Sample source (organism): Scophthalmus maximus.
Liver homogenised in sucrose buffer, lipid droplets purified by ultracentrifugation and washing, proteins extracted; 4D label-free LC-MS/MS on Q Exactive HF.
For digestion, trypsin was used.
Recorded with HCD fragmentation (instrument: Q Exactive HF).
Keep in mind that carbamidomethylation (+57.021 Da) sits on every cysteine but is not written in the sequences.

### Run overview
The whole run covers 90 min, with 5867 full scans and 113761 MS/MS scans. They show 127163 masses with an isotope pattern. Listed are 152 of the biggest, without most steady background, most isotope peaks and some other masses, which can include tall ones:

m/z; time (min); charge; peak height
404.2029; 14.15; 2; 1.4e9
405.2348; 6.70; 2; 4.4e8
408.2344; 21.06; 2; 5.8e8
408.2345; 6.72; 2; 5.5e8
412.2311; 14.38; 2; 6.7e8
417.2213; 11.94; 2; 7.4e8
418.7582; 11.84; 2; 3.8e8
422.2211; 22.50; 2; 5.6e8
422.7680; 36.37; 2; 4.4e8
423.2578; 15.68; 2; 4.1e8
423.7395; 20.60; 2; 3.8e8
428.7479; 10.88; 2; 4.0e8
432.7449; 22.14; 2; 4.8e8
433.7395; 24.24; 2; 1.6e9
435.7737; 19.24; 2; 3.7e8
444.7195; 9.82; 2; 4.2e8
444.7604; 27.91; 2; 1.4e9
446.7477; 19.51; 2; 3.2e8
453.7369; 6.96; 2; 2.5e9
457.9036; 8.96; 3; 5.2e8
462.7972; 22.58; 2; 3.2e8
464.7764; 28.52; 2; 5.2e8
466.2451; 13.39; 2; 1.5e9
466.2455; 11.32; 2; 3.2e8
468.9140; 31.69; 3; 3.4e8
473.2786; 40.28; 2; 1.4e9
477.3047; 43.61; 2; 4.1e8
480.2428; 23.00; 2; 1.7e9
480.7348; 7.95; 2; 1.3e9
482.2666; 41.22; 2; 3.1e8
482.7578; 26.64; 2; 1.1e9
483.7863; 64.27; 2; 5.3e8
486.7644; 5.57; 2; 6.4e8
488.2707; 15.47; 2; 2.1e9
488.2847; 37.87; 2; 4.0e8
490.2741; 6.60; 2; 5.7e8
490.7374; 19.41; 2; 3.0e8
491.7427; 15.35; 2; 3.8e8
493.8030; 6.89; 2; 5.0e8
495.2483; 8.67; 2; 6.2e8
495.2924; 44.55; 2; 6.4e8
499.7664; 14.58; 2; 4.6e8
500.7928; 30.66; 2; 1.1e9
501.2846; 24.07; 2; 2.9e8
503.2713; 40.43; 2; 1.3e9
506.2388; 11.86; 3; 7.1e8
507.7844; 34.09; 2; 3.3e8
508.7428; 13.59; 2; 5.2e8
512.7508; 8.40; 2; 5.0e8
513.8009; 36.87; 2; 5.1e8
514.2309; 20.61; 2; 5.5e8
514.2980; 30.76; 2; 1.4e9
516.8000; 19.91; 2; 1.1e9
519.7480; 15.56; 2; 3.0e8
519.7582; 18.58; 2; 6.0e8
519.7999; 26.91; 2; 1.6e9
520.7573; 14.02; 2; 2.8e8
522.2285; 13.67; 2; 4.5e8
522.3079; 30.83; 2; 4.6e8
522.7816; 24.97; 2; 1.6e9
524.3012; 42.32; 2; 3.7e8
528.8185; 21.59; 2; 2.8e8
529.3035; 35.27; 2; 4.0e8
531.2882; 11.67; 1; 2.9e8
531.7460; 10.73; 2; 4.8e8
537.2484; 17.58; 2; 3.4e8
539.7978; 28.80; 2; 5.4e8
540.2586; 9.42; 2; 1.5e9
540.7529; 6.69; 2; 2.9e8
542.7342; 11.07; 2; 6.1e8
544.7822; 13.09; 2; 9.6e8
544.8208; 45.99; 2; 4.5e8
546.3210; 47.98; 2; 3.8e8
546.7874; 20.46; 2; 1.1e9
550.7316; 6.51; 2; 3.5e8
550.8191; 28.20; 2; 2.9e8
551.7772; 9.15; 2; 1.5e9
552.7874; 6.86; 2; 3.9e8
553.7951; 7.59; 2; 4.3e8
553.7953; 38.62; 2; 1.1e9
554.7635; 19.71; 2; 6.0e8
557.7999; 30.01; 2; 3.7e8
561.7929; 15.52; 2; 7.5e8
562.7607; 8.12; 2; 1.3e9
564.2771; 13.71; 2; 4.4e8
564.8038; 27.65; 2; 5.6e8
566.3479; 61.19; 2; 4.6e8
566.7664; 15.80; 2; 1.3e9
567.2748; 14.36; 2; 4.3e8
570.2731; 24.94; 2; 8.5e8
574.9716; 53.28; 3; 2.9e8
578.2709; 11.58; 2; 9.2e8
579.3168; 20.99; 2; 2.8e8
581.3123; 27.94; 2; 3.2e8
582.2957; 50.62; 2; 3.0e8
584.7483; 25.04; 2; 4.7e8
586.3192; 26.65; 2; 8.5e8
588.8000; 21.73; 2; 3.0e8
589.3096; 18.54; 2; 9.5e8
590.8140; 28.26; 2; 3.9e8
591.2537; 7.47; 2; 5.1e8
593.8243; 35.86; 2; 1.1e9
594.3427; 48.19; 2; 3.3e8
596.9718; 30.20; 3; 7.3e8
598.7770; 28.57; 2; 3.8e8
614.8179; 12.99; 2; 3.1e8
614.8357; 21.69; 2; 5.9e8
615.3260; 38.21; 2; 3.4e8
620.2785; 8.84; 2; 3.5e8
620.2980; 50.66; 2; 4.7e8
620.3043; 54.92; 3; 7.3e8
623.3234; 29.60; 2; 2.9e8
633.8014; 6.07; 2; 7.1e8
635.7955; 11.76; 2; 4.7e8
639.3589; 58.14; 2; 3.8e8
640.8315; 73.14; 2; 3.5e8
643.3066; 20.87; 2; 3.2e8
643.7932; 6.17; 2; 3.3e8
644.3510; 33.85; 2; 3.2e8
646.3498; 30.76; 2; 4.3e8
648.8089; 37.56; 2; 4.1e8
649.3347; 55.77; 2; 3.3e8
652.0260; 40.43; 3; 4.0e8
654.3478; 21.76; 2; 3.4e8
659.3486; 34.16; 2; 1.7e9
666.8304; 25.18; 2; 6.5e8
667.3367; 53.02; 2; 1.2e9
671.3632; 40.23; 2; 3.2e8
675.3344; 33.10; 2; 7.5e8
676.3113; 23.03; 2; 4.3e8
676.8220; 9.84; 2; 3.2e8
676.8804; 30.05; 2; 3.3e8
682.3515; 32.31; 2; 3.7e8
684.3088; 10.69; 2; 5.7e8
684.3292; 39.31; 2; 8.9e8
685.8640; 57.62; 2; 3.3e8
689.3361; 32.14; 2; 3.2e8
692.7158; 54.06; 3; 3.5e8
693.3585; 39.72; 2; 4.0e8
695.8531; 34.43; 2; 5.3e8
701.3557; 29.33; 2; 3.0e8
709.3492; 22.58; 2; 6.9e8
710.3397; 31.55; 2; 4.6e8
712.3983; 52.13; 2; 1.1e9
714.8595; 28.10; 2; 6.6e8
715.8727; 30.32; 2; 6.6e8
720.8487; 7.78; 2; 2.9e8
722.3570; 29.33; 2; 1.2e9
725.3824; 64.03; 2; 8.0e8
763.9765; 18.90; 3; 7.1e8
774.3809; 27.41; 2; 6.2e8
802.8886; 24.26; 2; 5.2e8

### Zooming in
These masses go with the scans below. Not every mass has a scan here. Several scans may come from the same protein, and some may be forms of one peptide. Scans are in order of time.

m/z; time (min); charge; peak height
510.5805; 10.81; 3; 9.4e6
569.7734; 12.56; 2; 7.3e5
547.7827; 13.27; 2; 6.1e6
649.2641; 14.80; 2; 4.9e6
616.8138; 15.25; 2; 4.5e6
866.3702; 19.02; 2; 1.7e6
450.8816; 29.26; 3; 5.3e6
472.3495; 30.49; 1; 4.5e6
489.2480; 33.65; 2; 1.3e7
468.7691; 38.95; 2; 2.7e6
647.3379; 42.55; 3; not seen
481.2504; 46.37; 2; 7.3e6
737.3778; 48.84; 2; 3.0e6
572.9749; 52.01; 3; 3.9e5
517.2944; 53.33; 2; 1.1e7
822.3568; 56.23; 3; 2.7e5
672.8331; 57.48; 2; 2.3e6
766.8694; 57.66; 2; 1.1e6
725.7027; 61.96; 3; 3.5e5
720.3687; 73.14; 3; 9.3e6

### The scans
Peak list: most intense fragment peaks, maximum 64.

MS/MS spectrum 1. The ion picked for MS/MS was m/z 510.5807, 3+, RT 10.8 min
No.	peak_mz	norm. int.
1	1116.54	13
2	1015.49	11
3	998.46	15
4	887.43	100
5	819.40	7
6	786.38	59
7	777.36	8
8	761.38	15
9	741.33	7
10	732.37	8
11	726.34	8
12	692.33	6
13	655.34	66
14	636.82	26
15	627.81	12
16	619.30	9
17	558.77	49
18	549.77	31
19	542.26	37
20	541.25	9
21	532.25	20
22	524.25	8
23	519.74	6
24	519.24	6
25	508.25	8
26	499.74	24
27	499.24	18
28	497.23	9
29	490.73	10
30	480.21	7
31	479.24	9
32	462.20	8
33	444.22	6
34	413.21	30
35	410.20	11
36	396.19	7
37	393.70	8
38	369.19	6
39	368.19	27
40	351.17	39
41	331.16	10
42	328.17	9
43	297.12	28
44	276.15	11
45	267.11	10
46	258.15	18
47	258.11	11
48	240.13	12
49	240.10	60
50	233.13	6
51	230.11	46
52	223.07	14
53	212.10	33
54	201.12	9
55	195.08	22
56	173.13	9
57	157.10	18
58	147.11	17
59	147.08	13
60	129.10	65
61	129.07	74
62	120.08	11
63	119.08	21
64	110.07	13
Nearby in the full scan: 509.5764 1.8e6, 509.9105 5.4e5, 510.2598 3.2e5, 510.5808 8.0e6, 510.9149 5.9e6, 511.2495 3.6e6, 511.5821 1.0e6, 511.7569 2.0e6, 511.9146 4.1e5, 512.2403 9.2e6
Top hit: EQGVTQTMIEHEK (almost certain, 99%)
From: Monocarboxylate transporter 10 (SLC16A10, A0A2U9CSC3)
Annotated peaks: 110.07 (imm. H) | 129.10 (y1-H2O) | 147.11 (y1) | 157.10 (internal GV) | 173.13 (internal VT-CO) | 201.12 (internal VT) | 230.11 (a2) | 240.10 (b2-H2O) | 258.11 (b2) | 258.15 (y2-H2O) | 267.11 (internal EH) | 276.15 (y2) | 297.12 (b3-H2O) | 328.17 (y5++) | 331.16 (internal TQT) | 393.70 (y6++) | 396.19 (b4-H2O) | 413.21 (y3) | 444.22 (y7++) | 497.23 (b5-H2O) | 499.24 (y8-H2O++) | 499.74 (y8-NH3++) | 508.25 (y8++) | 524.25 (y4-H2O) | 542.26 (y4) | 549.77 (y9-H2O++) | 558.77 (y9++) | 627.81 (y11-H2O++) | 636.82 (y11++) | 655.34 (y5) | 692.33 (y12-NH3++) | 726.34 (b7-H2O) | 786.38 (y6) | 887.43 (y7) | 998.46 (y8-NH3) | 1015.49 (y8) | 1116.54 (y9)

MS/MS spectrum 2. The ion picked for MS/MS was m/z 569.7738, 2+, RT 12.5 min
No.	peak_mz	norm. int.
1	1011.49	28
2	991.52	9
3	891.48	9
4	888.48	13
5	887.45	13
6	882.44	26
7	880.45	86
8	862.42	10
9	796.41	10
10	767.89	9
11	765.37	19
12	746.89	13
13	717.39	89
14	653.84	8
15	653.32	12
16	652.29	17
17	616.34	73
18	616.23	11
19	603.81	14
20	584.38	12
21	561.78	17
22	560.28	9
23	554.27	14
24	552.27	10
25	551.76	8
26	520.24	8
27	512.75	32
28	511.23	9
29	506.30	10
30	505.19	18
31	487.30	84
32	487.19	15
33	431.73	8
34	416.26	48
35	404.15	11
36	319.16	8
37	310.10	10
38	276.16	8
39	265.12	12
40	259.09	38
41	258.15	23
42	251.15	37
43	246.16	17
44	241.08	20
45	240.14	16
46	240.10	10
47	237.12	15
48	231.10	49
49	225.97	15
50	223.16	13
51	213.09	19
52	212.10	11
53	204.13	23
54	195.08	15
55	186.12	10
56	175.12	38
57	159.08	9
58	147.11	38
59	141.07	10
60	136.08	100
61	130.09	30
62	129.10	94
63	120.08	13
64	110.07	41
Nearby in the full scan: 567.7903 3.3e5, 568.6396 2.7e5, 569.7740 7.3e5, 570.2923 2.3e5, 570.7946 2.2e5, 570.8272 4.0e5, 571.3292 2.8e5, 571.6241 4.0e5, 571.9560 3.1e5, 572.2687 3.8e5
Top hit: EEYTEAGLAR (almost certain, 99%)
From: Attractin (atrn, A0A8D3A3G1)
Annotated peaks: 136.08 (imm. Y) | 175.12 (y1) | 231.10 (a2) | 237.12 (internal YT-CO) | 241.08 (b2-H2O) | 246.16 (y2) | 259.09 (b2) | 265.12 (internal YT) | 404.15 (b3-H2O) | 416.26 (y4) | 431.73 (y8-H2O++) | 487.30 (y5) | 505.19 (b4-H2O) | 616.34 (y6) | 717.39 (y7) | 880.45 (y8)

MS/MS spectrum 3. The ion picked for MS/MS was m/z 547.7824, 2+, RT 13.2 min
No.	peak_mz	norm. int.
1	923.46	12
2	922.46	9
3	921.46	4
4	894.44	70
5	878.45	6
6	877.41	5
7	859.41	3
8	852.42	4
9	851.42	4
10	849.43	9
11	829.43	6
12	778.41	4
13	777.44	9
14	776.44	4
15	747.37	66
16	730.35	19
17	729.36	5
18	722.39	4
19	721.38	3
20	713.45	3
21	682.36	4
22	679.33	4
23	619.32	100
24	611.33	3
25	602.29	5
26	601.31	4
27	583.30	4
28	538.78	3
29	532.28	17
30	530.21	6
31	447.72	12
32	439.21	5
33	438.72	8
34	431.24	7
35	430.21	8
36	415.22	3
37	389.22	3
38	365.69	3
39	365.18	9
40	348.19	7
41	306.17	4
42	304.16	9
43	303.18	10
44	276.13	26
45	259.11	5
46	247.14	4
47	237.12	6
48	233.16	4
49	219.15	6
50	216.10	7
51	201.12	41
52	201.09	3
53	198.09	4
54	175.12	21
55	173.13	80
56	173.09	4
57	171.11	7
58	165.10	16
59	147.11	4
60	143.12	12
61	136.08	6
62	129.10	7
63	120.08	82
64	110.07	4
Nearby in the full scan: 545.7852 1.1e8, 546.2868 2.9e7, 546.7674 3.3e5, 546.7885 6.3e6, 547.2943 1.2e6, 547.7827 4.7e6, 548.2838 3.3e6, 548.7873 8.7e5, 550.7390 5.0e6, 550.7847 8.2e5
Top hit: SLFQSTQQR (almost certain, 99%)
From: Uncharacterized protein (F2P81_017857, A0A6A4SDX8)
Annotated peaks: 120.08 (imm. F) | 173.13 (a2) | 175.12 (y1) | 198.09 (internal QS-H2O) | 201.12 (b2) | 216.10 (internal QS) | 276.13 (internal FQ) | 303.18 (y2) | 348.19 (b3) | 431.24 (y3) | 438.72 (y7-H2O++) | 439.21 (y7-NH3++) | 447.72 (y7++) | 532.28 (y4) | 538.78 (precursor-H2O++) | 601.31 (y5-H2O) | 602.29 (y5-NH3) | 619.32 (y5) | 729.36 (y6-H2O) | 730.35 (y6-NH3) | 747.37 (y6) | 877.41 (y7-NH3) | 894.44 (y7)

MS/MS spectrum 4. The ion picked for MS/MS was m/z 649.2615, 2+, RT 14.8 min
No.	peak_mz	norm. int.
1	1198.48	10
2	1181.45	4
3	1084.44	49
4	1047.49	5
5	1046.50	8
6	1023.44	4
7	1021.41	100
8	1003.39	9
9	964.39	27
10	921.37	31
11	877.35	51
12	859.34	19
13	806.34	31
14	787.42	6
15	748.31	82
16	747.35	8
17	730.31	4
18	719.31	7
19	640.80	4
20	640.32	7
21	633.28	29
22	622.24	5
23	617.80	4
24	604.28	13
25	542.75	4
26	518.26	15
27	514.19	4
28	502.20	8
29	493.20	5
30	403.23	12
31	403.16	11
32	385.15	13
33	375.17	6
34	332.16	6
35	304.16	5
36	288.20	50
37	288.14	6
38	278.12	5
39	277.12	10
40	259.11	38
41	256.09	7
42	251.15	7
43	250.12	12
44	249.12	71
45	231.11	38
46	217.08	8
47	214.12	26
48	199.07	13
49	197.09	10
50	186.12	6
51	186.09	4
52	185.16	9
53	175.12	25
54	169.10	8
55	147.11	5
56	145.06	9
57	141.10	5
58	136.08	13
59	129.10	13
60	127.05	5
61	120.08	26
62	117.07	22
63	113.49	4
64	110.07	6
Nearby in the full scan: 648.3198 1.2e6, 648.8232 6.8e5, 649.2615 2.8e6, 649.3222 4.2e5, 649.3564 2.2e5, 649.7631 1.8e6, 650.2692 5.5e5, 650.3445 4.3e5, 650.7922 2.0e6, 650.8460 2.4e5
Top hit: EFGSEDDDDLR (almost certain, 99%)
From: Monocarboxylate transporter 10 (SLC16A10, A0A2U9CSC3)
Annotated peaks: 117.07 (internal GS-CO) | 120.08 (imm. F) | 127.05 (internal GS-H2O) | 145.06 (internal GS) | 175.12 (y1) | 199.07 (internal SE-H2O) | 217.08 (internal SE) | 249.12 (a2) | 259.11 (b2-H2O) | 277.12 (b2) | 288.20 (y2) | 403.16 (b4-H2O) | 403.23 (y3) | 502.20 (y9-H2O++) | 518.26 (y4) | 633.28 (y5) | 748.31 (y6) | 859.34 (y7-H2O) | 877.35 (y7) | 964.39 (y8) | 1003.39 (y9-H2O) | 1021.41 (y9)

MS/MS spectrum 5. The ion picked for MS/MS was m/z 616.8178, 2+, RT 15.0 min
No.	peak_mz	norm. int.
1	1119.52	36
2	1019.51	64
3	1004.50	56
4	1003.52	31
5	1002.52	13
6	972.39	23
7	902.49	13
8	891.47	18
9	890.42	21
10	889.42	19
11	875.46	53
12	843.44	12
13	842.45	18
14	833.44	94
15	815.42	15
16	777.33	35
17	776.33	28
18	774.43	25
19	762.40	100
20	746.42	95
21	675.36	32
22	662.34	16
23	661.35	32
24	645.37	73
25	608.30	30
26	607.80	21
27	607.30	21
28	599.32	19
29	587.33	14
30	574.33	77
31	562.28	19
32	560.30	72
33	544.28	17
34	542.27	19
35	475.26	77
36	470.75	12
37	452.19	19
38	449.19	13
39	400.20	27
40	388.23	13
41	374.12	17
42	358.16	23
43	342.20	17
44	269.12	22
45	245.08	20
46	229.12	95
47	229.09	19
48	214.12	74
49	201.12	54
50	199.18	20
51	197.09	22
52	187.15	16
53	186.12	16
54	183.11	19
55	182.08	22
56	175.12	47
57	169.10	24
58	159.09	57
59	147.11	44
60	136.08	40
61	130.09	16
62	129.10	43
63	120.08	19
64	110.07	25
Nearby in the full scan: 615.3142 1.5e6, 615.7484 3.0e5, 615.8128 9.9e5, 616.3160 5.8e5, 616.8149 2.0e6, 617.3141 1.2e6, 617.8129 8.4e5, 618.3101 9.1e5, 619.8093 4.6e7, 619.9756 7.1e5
Top hit: VNWATTPTSQK (almost certain, 99%)
From: Cytotoxic granule associated RNA binding protein TIA1 (F2P81_013661, A0A6A4SM50)
Annotated peaks: 129.10 (y1-H2O) | 130.09 (y1-NH3) | 147.11 (y1) | 159.09 (imm. W) | 186.12 (a2) | 197.09 (b2-NH3) | 214.12 (b2) | 400.20 (b3) | 560.30 (y5) | 608.30 (precursor-NH3++) | 661.35 (y6) | 762.40 (y7) | 815.42 (y8-H2O) | 833.44 (y8) | 1019.51 (y9)
Another precursor seems to contribute: NNTQVLINCR [z=2] - 175.12 (y1) | 229.09 (b2) | 449.19 (y3) | 562.28 (y4) | 675.36 (y5) | 774.43 (y6)

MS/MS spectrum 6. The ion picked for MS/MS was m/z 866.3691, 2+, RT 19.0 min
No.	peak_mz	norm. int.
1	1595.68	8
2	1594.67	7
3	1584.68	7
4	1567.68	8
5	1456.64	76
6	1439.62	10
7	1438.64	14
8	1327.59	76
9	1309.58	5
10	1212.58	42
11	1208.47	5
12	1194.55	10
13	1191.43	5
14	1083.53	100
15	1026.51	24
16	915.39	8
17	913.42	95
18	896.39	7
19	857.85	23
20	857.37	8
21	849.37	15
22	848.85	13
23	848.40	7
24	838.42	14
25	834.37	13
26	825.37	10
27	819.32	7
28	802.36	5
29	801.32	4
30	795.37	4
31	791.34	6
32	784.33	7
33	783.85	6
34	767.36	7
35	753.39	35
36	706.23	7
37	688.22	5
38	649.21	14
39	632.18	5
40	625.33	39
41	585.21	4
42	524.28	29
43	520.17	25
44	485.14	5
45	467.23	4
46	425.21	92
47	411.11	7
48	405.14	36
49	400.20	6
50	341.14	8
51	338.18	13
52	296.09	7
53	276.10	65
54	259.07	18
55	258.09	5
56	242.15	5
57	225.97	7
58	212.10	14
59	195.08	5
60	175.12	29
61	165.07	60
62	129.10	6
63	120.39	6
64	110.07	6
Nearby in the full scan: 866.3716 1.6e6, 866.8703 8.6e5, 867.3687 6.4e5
Top hit: M[Oxidation]QEDEGLCQTVSYR (almost certain, 99%)
From: Uncharacterized protein (F2P81_017857, A0A6A4SDX8)
Annotated peaks: 175.12 (y1) | 212.10 (b2-CH4SO) | 258.09 (b2-H2O) | 259.07 (b2-NH3) | 276.10 (b2) | 338.18 (y2) | 341.14 (b3-CH4SO) | 405.14 (b3) | 425.21 (y3) | 520.17 (b4) | 524.28 (y4) | 625.33 (y5) | 632.18 (b5-NH3) | 649.21 (b5) | 688.22 (b6-H2O) | 706.23 (b6) | 753.39 (y6) | 783.85 (y13-H2O++) | 784.33 (y13-NH3++) | 819.32 (b7) | 834.37 (precursor-CH4SO++) | 857.85 (precursor-NH3++) | 896.39 (y7-NH3) | 913.42 (y7) | 1026.51 (y8) | 1083.53 (y9) | 1191.43 (b10-NH3) | 1194.55 (y10-H2O) | 1208.47 (b10) | 1212.58 (y10) | 1309.58 (y11-H2O) | 1327.59 (y11) | 1438.64 (y12-H2O) | 1439.62 (y12-NH3) | 1456.64 (y12) | 1567.68 (y13-NH3)

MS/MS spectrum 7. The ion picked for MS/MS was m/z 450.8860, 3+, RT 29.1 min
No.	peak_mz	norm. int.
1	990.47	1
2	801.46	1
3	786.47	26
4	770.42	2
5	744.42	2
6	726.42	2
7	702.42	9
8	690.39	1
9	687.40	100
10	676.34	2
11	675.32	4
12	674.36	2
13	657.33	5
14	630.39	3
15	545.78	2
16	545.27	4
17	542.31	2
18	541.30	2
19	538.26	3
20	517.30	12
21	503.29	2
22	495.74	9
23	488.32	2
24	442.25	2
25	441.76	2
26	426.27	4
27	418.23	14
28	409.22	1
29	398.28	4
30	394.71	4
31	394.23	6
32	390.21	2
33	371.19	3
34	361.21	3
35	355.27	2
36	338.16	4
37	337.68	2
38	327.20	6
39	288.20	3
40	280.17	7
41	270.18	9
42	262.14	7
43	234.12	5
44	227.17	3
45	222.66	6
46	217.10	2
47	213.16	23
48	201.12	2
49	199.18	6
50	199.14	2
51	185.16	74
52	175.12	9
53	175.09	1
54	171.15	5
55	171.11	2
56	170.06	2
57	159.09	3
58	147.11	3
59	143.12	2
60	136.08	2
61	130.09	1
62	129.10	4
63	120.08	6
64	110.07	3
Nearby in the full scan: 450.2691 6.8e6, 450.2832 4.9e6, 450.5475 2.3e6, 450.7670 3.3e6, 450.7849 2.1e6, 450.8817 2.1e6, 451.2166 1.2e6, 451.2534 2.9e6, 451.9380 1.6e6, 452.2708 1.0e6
Top hit: NFVSDLHEYAR (highly likely, 90%)
From: Uncharacterized protein (F2P81_020042, A0A6A4S880)
Annotated peaks: 110.07 (imm. H) | 120.08 (imm. F) | 136.08 (imm. Y) | 175.12 (y1) | 234.12 (a2) | 338.16 (y5++) | 394.71 (y6++) | 409.22 (y3) | 495.74 (y8++) | 538.26 (y4) | 545.27 (y9++) | 675.32 (y5) | 676.34 (b6) | 990.47 (y8)

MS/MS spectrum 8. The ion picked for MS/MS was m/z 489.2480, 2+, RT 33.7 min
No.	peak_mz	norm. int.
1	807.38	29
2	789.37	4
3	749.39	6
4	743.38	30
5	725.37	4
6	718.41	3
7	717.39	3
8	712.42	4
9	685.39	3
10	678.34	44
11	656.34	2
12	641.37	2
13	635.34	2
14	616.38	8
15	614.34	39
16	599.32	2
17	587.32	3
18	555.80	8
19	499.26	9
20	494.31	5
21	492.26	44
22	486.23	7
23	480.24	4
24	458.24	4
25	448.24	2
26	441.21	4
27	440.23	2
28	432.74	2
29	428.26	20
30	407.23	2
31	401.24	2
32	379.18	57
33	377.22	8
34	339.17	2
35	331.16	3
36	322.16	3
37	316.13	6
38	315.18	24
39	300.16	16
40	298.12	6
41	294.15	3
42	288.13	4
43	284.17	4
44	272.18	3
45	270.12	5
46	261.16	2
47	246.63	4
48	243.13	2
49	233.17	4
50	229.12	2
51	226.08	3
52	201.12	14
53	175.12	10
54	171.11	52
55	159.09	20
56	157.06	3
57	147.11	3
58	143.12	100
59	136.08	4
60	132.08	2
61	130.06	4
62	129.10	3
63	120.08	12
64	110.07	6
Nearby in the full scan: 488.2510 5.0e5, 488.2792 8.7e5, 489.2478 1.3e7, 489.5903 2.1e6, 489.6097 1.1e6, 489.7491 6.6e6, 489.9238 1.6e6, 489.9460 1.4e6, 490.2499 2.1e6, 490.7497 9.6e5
Top hit: GLEWIGM[Oxidation]R (almost certain, 99%)
From: Ig-like domain-containing protein (A0A8D3DY95)
Annotated peaks: 143.12 (a2) | 159.09 (imm. W) | 171.11 (b2) | 175.12 (y1) | 243.13 (internal LE) | 246.63 (y4++) | 298.12 (internal EW-H2O) | 300.16 (b3) | 315.18 (y3-CH4SO) | 316.13 (internal EW) | 322.16 (y2) | 331.16 (y5-NH3++) | 379.18 (y3) | 428.26 (y4-CH4SO) | 458.24 (a4) | 480.24 (precursor-H2O++) | 486.23 (b4) | 492.26 (y4) | 599.32 (b5) | 614.34 (y5-CH4SO) | 656.34 (b6) | 678.34 (y5) | 743.38 (y6-CH4SO) | 789.37 (y6-H2O) | 807.38 (y6)

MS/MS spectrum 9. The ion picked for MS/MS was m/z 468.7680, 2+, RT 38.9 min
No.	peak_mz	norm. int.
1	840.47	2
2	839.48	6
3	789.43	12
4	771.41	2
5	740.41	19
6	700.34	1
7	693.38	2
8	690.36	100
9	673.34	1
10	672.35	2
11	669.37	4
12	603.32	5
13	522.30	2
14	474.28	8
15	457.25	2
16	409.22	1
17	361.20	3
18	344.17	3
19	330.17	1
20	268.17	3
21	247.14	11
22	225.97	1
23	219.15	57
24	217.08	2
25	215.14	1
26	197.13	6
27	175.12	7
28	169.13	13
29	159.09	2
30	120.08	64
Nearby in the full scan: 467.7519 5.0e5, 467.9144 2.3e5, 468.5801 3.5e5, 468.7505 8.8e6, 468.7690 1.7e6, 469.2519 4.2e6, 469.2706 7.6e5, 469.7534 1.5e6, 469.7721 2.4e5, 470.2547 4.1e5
Top hit: PVAFLAYR (highly likely, 90%)
Annotated peaks: 120.08 (imm. F) | 169.13 (a2) | 175.12 (y1) | 197.13 (b2) | 268.17 (b3) | 409.22 (y3) | 522.30 (y4) | 669.37 (y5) | 740.41 (y6) | 839.48 (y7)
Another precursor seems to contribute: FVSELWR [z=2] - 247.14 (b2) | 361.20 (y2) | 474.28 (y3) | 603.32 (y4) | 690.36 (y5) | 789.43 (y6)

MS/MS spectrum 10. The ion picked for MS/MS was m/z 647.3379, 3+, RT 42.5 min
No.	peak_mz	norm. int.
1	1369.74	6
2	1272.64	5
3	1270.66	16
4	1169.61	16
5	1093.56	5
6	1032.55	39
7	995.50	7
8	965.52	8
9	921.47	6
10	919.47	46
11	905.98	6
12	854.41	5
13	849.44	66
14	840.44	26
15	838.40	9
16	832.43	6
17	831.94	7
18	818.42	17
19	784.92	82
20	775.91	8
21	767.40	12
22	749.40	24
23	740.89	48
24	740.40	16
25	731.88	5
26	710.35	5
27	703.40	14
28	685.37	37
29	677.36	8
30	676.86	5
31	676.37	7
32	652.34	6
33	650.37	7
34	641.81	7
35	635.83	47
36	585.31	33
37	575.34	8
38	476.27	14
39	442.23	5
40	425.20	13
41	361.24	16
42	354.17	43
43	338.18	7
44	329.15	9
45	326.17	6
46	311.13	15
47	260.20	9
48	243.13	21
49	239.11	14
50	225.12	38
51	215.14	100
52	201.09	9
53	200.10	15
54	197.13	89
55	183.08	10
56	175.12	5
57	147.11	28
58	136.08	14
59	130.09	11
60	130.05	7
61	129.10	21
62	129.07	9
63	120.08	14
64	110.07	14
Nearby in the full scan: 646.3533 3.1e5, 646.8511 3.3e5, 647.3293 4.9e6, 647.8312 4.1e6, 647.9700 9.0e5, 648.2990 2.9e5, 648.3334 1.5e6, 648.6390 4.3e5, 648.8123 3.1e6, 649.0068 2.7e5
Top hit: ELEAQVTHLTDQVDTLK (almost certain, 99%)
From: Dystrobrevin (F2P81_000506, A0A6A4TLA9)
Annotated peaks: 110.07 (imm. H) | 129.10 (y1-H2O) | 130.09 (y1-NH3) | 147.11 (y1) | 183.08 (internal EA-H2O) | 200.10 (internal AQ) | 201.09 (internal EA) | 215.14 (a2) | 225.12 (b2-H2O) | 239.11 (internal TH) | 243.13 (b2) | 260.20 (y2) | 311.13 (internal EAQ-H2O) | 329.15 (internal EAQ) | 338.18 (internal VTH) | 354.17 (b3-H2O) | 361.24 (y3) | 425.20 (b4-H2O) | 442.23 (internal LEAQ) | 476.27 (y4) | 575.34 (y5) | 585.31 (y10++) | 635.83 (y11++) | 676.37 (y12-H2O++) | 676.86 (y12-NH3++) | 677.36 (y12-NH3++ isotope) | 685.37 (y12++) | 703.40 (y6) | 740.40 (y13-H2O++) | 740.89 (y13-NH3++) | 749.40 (y13++) | 775.91 (y14-H2O++) | 784.92 (y14++) | 818.42 (y7) | 840.44 (y15-H2O++) | 849.44 (y15++) | 905.98 (y16++) | 919.47 (y8) | 1032.55 (y9) | 1169.61 (y10) | 1270.66 (y11) | 1369.74 (y12)

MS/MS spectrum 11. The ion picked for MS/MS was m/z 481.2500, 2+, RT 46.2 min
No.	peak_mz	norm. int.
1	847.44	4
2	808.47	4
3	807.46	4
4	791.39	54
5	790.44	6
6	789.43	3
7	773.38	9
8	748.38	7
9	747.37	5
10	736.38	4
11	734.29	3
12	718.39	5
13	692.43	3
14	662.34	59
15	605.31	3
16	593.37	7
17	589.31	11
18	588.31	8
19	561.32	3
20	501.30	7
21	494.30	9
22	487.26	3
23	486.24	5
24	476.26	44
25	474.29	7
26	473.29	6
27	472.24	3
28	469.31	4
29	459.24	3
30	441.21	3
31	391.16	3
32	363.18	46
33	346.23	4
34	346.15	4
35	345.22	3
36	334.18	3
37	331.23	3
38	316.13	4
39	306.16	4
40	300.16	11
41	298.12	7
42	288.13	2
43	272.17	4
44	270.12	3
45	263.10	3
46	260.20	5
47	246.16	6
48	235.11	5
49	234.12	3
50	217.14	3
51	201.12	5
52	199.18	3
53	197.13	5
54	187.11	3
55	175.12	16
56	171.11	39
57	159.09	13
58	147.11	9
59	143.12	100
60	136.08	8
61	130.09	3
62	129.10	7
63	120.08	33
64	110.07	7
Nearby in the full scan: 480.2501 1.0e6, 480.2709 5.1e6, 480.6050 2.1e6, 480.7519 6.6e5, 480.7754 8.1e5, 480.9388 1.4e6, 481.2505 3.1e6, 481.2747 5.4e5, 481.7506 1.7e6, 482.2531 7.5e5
Against scan 8, this peptide measures about 16.00 Da lighter. Shared peaks include scan 8's b2, b3, b4 and y1. Moved by the same mass: that scan's y2 to 306.16, y3 to 363.18, y4 to 476.26, y5 to 662.34, y6 to 791.39.
Top hit: GLEWIGMR (almost certain, 99%)
From: Ig-like domain-containing protein (A0A8D3DY95)
Annotated peaks: 143.12 (a2) | 159.09 (imm. W) | 171.11 (b2) | 175.12 (y1) | 288.13 (internal EW-CO) | 298.12 (internal EW-H2O) | 300.16 (b3) | 306.16 (y2) | 316.13 (internal EW) | 346.15 (y3-NH3) | 363.18 (y3) | 459.24 (y4-NH3) | 472.24 (precursor-H2O++) | 476.26 (y4) | 486.24 (b4) | 662.34 (y5) | 773.38 (y6-H2O) | 791.39 (y6)

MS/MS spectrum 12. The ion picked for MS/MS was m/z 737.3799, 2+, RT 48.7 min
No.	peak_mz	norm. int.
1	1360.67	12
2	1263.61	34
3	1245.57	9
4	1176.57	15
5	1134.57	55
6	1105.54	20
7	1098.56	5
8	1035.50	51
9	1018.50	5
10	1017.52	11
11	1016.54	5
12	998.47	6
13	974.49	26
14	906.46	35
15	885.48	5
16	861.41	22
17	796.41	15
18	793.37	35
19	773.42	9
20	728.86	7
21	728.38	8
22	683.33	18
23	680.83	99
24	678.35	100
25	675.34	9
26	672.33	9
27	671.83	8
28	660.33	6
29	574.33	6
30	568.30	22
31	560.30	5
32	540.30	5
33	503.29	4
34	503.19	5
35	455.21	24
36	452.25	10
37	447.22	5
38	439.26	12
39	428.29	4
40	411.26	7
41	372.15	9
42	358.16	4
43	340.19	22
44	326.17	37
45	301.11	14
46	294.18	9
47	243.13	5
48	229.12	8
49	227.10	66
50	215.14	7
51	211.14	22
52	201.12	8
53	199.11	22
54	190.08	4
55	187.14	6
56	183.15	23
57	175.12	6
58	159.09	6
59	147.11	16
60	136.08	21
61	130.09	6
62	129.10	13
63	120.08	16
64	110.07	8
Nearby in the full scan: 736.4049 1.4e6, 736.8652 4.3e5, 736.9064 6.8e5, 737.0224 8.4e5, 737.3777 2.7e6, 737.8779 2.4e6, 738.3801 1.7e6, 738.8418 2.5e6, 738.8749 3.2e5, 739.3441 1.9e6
Top hit: IPEVEIDPEGTFK (almost certain, 99%)
From: Si:dkey-51e6.1 (si:dkey-51e6.1, A0A8D3A7G3)
Annotated peaks: 120.08 (imm. F) | 129.10 (y1-H2O) | 130.09 (y1-NH3) | 147.11 (y1) | 183.15 (a2) | 199.11 (internal PE-CO) | 201.12 (internal EV-CO) | 211.14 (b2) | 215.14 (internal EI-CO) | 227.10 (internal PE) | 229.12 (internal EV) | 243.13 (internal EI) | 294.18 (y2) | 326.17 (internal PEV) | 340.19 (b3) | 358.16 (internal EVE) | 411.26 (a4) | 439.26 (b4) | 452.25 (y4) | 455.21 (internal PEVE) | 568.30 (b5) | 660.33 (y6-H2O) | 671.83 (y12-H2O++) | 672.33 (y12-NH3++) | 678.35 (y6) | 680.83 (y12++) | 683.33 (internal PEVEID) | 728.38 (precursor-H2O++) | 728.86 (precursor-NH3++) | 793.37 (y7) | 796.41 (b7) | 906.46 (y8) | 1035.50 (y9) | 1134.57 (y10) | 1263.61 (y11) | 1360.67 (y12)

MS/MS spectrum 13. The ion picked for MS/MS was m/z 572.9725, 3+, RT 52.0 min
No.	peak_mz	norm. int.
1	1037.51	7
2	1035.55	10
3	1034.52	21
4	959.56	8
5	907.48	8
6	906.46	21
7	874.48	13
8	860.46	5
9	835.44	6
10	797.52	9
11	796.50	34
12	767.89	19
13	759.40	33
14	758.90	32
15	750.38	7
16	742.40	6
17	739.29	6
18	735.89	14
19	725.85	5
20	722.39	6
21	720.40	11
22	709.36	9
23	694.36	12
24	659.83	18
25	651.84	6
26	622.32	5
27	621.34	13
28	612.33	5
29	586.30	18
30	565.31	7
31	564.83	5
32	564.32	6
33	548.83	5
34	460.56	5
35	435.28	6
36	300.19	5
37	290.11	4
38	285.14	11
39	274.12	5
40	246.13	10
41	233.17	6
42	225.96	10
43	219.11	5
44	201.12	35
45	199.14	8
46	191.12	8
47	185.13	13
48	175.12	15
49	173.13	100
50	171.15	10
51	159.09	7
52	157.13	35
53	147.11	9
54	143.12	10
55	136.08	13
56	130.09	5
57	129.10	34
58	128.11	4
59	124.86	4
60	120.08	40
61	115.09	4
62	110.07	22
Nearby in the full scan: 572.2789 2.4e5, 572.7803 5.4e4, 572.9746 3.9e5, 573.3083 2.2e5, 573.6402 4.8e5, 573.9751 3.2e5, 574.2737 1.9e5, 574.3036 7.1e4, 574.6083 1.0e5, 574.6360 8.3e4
Top hit: SIVVFHQADVGEFIR (almost certain, 99%)
From: 60S ribosome subunit biogenesis protein NIP7 homolog (F2P81_004705, A0A6A4TG08)
Annotated peaks: 110.07 (imm. H) | 120.08 (imm. F) | 171.15 (internal VV-CO) | 173.13 (a2) | 175.12 (y1) | 199.14 (internal VV) | 201.12 (b2) | 285.14 (internal FH) | 300.19 (b3) | 435.28 (y3) | 564.32 (y4) | 586.30 (y10++) | 621.34 (y5) | 659.83 (y11++) | 709.36 (y12++) | 720.40 (y6) | 750.38 (y13-NH3++) | 758.90 (y13++) | 759.40 (y13++ isotope) | 835.44 (y7) | 906.46 (y8) | 1034.52 (y9)

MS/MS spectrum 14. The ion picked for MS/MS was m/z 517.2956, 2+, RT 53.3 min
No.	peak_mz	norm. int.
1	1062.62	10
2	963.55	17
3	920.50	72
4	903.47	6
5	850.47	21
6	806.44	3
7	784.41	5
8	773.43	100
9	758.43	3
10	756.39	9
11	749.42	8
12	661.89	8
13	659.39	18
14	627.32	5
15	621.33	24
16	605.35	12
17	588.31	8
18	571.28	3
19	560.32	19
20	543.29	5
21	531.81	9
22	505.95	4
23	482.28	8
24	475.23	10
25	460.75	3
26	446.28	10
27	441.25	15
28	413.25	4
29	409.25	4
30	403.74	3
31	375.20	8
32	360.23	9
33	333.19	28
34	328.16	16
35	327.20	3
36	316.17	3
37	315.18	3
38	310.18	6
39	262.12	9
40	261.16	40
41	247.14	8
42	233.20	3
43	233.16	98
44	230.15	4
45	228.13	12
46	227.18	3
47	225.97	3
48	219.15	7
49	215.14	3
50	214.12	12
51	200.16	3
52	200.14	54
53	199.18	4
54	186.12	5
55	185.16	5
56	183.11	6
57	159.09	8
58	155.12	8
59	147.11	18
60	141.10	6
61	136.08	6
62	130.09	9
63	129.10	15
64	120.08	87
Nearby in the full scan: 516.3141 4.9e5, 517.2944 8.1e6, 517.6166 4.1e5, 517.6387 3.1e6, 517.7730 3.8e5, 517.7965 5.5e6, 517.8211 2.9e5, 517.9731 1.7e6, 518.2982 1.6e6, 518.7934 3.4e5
Top hit: IFNVNIWK (almost certain, 99%)
From: Monocarboxylate transporter 10 (SLC16A10, A0A2U9CSC3)
Annotated peaks: 120.08 (imm. F) | 129.10 (y1-H2O) | 130.09 (y1-NH3) | 147.11 (y1) | 159.09 (imm. W) | 186.12 (internal NV-CO) | 214.12 (internal NV) | 233.16 (a2) | 261.16 (b2) | 262.12 (internal FN) | 315.18 (y2-H2O) | 316.17 (y2-NH3) | 327.20 (internal VNI) | 328.16 (internal NVN) | 333.19 (y2) | 375.20 (b3) | 441.25 (internal NVNI) | 446.28 (y3) | 460.75 (y7++) | 475.23 (internal FNVN) | 543.29 (y4-NH3) | 560.32 (y4) | 571.28 (b5-NH3) | 588.31 (b5) | 659.39 (y5) | 773.43 (y6) | 903.47 (y7-NH3) | 920.50 (y7)
Another precursor seems to contribute: NILFVITKPDVYK [z=3] - 228.13 (b2) | 310.18 (y2) | 409.25 (y3) | 621.33 (y5) | 749.42 (y6) | 850.47 (y7) | 963.55 (y8) | 1062.62 (y9)

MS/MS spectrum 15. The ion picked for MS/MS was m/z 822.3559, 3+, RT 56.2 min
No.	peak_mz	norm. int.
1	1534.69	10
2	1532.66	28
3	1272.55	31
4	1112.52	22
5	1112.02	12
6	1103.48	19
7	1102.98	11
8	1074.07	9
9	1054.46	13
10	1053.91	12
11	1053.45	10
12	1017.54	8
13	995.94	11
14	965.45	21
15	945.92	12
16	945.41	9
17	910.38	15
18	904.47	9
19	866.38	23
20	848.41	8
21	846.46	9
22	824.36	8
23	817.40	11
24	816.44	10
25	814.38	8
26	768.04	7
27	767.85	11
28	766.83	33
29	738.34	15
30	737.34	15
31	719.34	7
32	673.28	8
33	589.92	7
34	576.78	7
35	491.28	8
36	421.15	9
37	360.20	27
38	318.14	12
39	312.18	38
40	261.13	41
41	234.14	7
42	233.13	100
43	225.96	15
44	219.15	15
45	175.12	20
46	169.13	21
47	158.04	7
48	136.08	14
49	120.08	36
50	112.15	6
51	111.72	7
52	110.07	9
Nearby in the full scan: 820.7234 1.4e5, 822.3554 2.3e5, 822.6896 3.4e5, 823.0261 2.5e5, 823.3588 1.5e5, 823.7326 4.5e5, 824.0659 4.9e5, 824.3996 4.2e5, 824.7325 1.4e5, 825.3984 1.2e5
Top hit: M[Oxidation]IVDTAGNDPYCFVEFYDHR (almost certain, 99%)
From: Cytotoxic granule associated RNA binding protein TIA1 (F2P81_013661, A0A6A4SM50)
Annotated peaks: 110.07 (imm. H) | 120.08 (imm. F) | 136.08 (imm. Y) | 175.12 (y1) | 233.13 (a2) | 261.13 (b2) | 312.18 (y2) | 360.20 (b3) | 421.15 (internal PYC) | 719.34 (y5-H2O) | 737.34 (y5) | 766.83 (y11++) | 824.36 (y12++) | 866.38 (y6) | 945.41 (y15++) | 965.45 (y7) | 995.94 (y16++) | 1053.45 (y17++) | 1102.98 (y18++) | 1103.48 (y18++ isotope) | 1112.52 (y8) | 1272.55 (y9) | 1532.66 (y11)

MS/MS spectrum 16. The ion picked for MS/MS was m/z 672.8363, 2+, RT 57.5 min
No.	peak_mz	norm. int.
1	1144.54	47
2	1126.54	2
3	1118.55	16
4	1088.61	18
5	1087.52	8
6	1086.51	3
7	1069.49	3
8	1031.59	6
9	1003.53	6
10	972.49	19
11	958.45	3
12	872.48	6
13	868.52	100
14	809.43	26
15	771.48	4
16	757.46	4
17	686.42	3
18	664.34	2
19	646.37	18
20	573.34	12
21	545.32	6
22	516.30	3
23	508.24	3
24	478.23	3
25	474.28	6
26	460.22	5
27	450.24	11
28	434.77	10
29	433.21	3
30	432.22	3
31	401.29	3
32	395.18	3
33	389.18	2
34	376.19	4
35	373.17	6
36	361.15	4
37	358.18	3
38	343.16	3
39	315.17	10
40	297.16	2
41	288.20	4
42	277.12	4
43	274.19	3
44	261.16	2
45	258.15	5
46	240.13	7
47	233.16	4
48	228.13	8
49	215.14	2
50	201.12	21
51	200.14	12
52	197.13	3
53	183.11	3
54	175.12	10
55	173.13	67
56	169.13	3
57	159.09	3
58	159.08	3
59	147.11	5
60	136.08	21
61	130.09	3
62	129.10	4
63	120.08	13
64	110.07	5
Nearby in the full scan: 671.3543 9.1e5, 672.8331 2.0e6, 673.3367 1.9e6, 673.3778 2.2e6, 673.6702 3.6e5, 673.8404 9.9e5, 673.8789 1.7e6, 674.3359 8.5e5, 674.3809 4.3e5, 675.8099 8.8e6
Top hit: SLGDYYTAWIR (almost certain, 99%)
From: Ig-like domain-containing protein (A0A8D3DY95)
Annotated peaks: 136.08 (imm. Y) | 159.09 (imm. W) | 173.13 (a2) | 175.12 (y1) | 183.11 (b2-H2O) | 201.12 (b2) | 240.13 (b3-H2O) | 258.15 (b3) | 288.20 (y2) | 373.17 (b4) | 474.28 (y3) | 478.23 (y7-NH3++) | 545.32 (y4) | 646.37 (y5) | 809.43 (y6) | 972.49 (y7) | 1087.52 (y8) | 1126.54 (y9-H2O) | 1144.54 (y9)

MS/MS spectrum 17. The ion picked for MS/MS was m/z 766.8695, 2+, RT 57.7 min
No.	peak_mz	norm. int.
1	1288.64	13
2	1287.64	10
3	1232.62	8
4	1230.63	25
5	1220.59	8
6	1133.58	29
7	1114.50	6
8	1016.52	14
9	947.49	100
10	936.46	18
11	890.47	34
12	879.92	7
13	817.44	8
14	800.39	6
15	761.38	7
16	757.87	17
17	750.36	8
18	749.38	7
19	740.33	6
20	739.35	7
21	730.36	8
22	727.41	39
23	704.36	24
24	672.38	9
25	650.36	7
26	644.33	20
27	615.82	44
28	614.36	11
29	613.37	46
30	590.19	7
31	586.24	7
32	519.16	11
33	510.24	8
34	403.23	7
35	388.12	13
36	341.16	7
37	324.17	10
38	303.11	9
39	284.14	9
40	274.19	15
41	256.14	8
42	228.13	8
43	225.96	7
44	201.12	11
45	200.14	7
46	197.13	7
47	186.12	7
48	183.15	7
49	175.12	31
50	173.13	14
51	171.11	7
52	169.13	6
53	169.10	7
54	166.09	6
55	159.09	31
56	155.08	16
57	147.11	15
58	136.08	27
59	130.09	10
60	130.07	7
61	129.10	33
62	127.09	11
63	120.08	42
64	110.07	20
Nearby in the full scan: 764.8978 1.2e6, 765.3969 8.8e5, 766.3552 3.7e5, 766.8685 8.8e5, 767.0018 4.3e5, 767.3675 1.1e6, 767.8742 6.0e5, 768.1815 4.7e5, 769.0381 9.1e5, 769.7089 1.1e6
Top hit: GGMGPWGYNPLEVR (almost certain, 99%)
From: Iodothyronine deiodinase (dio1, A0A2U9C2Z6)
Annotated peaks: 127.09 (internal GP-CO) | 136.08 (imm. Y) | 155.08 (internal GP) | 159.09 (imm. W) | 175.12 (y1) | 256.14 (internal PW-CO) | 274.19 (y2) | 284.14 (internal PW) | 303.11 (b4) | 341.16 (internal GPW) | 403.23 (y3) | 586.24 (b6) | 613.37 (y5) | 615.82 (y10++) | 644.33 (y11++) | 727.41 (y6) | 757.87 (precursor-H2O++) | 890.47 (y7) | 947.49 (y8) | 1133.58 (y9) | 1230.63 (y10) | 1287.64 (y11) | 1288.64 (y11 isotope)

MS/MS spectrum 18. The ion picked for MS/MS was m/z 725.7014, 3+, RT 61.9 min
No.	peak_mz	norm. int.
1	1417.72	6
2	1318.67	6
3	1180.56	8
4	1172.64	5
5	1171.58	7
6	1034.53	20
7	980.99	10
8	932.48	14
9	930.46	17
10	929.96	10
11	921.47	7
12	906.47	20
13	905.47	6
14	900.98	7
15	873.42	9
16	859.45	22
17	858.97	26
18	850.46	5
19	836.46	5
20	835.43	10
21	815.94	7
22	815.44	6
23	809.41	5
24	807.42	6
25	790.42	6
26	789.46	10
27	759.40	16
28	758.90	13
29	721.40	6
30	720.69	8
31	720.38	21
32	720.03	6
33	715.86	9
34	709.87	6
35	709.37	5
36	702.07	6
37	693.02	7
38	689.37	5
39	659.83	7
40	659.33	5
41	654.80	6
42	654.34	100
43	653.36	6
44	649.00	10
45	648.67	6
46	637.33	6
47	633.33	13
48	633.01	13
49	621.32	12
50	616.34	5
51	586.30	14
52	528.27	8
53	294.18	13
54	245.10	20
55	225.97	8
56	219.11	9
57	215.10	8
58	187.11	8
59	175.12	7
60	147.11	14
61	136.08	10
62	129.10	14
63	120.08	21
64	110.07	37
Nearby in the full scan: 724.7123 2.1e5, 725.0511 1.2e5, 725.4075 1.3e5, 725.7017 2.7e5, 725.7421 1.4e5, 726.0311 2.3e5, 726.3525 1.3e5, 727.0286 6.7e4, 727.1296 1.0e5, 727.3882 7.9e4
Compared with scan 13, the neutral mass is about 458.19 Da heavier. Recurring here: scan 13's y1, y7, y8, y9, y10++, y11++, y12++ and y13++.
Top hit: VDPM[Oxidation]SIVVFHQADVGEFIR (almost certain, 99%)
From: 60S ribosome subunit biogenesis protein NIP7 homolog (F2P81_004705, A0A6A4TG08)
Annotated peaks: 110.07 (imm. H) | 120.08 (imm. F) | 175.12 (y1) | 187.11 (a2) | 215.10 (b2) | 586.30 (y10++) | 654.34 (y17+++) | 659.83 (y11++) | 709.37 (y12++) | 709.87 (y12++ isotope) | 720.03 (precursor-NH3+++) | 758.90 (y13++) | 759.40 (y13++ isotope) | 815.44 (y14++) | 815.94 (y14++ isotope) | 835.43 (y7) | 850.46 (y15-NH3++) | 858.97 (y15++) | 906.47 (y8) | 932.48 (y16++) | 980.99 (y17++) | 1034.53 (y9) | 1171.58 (y10) | 1318.67 (y11) | 1417.72 (y12)

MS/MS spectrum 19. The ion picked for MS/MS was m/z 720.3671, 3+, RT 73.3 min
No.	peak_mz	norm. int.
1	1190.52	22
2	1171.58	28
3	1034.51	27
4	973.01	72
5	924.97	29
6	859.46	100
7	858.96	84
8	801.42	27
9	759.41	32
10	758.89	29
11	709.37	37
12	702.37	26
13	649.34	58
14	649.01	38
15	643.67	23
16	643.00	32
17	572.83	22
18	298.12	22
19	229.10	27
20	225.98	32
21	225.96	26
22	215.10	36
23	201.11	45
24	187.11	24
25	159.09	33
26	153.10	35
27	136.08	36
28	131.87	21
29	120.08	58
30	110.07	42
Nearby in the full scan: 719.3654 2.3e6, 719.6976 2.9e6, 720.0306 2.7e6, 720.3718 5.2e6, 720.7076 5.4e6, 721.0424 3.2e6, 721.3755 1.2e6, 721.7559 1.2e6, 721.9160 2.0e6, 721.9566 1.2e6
Relative to scan 18, this peptide measures about 16.00 Da lighter. Shared peaks include that scan's b2, y10, y12++ and y15++. Shifted by that mass, divided by the ion's charge: scan 18's y17++ to 973.01, y17+++ to 649.01.
Top hit: VDPMSIVVFHQADVGEFIR (highly likely, 90%)
From: 60S ribosome subunit biogenesis protein NIP7 homolog (F2P81_004705, A0A6A4TG08)
Annotated peaks: 110.07 (imm. H) | 120.08 (imm. F) | 187.11 (a2) | 215.10 (b2) | 649.01 (y17+++) | 649.34 (y17+++ isotope) | 709.37 (y12++) | 858.96 (y15++) | 859.46 (y15++ isotope) | 973.01 (y17++) | 1171.58 (y10)

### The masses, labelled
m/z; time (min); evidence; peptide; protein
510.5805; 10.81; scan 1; EQGVTQTMIEHEK; SLC16A10
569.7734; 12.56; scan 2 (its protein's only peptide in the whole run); EEYTEAGLAR; atrn (rests on one peptide)
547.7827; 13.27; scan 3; SLFQSTQQR; Uncharacterized protein (A0A6A4SDX8)
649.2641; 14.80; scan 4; EFGSEDDDDLR; SLC16A10
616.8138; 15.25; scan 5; VNWATTPTSQK; Cytotoxic granule associated RNA binding protein TIA1 (A0A6A4SM50)
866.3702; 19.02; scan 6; M[Oxidation]QEDEGLCQTVSYR; Uncharacterized protein (A0A6A4SDX8)
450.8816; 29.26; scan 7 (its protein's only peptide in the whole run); NFVSDLHEYAR; Uncharacterized protein (A0A6A4S880) (rests on one peptide)
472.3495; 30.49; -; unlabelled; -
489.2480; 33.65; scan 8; GLEWIGM[Oxidation]R; Ig-like domain-containing protein (A0A8D3DY95)
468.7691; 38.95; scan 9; PVAFLAYR; -
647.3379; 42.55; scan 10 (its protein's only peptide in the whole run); ELEAQVTHLTDQVDTLK; Dystrobrevin (A0A6A4TLA9) (rests on one peptide)
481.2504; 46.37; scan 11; GLEWIGMR; Ig-like domain-containing protein (A0A8D3DY95)
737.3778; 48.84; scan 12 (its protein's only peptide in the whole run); IPEVEIDPEGTFK; si:dkey-51e6.1 (rests on one peptide)
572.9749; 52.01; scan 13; SIVVFHQADVGEFIR; 60S ribosome subunit biogenesis protein NIP7 homolog (A0A6A4TG08)
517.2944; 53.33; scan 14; IFNVNIWK; SLC16A10
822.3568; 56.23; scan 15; M[Oxidation]IVDTAGNDPYCFVEFYDHR; Cytotoxic granule associated RNA binding protein TIA1 (A0A6A4SM50)
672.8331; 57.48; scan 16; SLGDYYTAWIR; Ig-like domain-containing protein (A0A8D3DY95)
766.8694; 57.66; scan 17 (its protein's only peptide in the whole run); GGMGPWGYNPLEVR; dio1 (rests on one peptide)
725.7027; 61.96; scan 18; VDPM[Oxidation]SIVVFHQADVGEFIR; 60S ribosome subunit biogenesis protein NIP7 homolog (A0A6A4TG08)
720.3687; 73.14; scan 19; VDPMSIVVFHQADVGEFIR; 60S ribosome subunit biogenesis protein NIP7 homolog (A0A6A4TG08)

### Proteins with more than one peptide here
- Scans 1, 4 and 14: 3 peptides of Monocarboxylate transporter 10 (SLC16A10, A0A2U9CSC3). These scans cover residues 96-106, 269-276 and 474-486 of its 500 residues.
- Scans 3 and 6: 2 peptides of Uncharacterized protein (F2P81_017857, A0A6A4SDX8). These scans cover residues 379-401 of its 481 residues.
- Scans 5 and 15: 2 peptides of Cytotoxic granule associated RNA binding protein TIA1 (F2P81_013661, A0A6A4SM50). These scans cover residues 38-57 and 78-88 of its 534 residues.
- Scans 8, 11 and 16: 2 peptides of Ig-like domain-containing protein (A0A8D3DY95). These scans cover residues 43-53 and 59-66 of its 128 residues.
- Scans 13, 18 and 19: 2 peptides of 60S ribosome subunit biogenesis protein NIP7 homolog (F2P81_004705, A0A6A4TG08). These scans cover residues 212-230 of its 236 residues.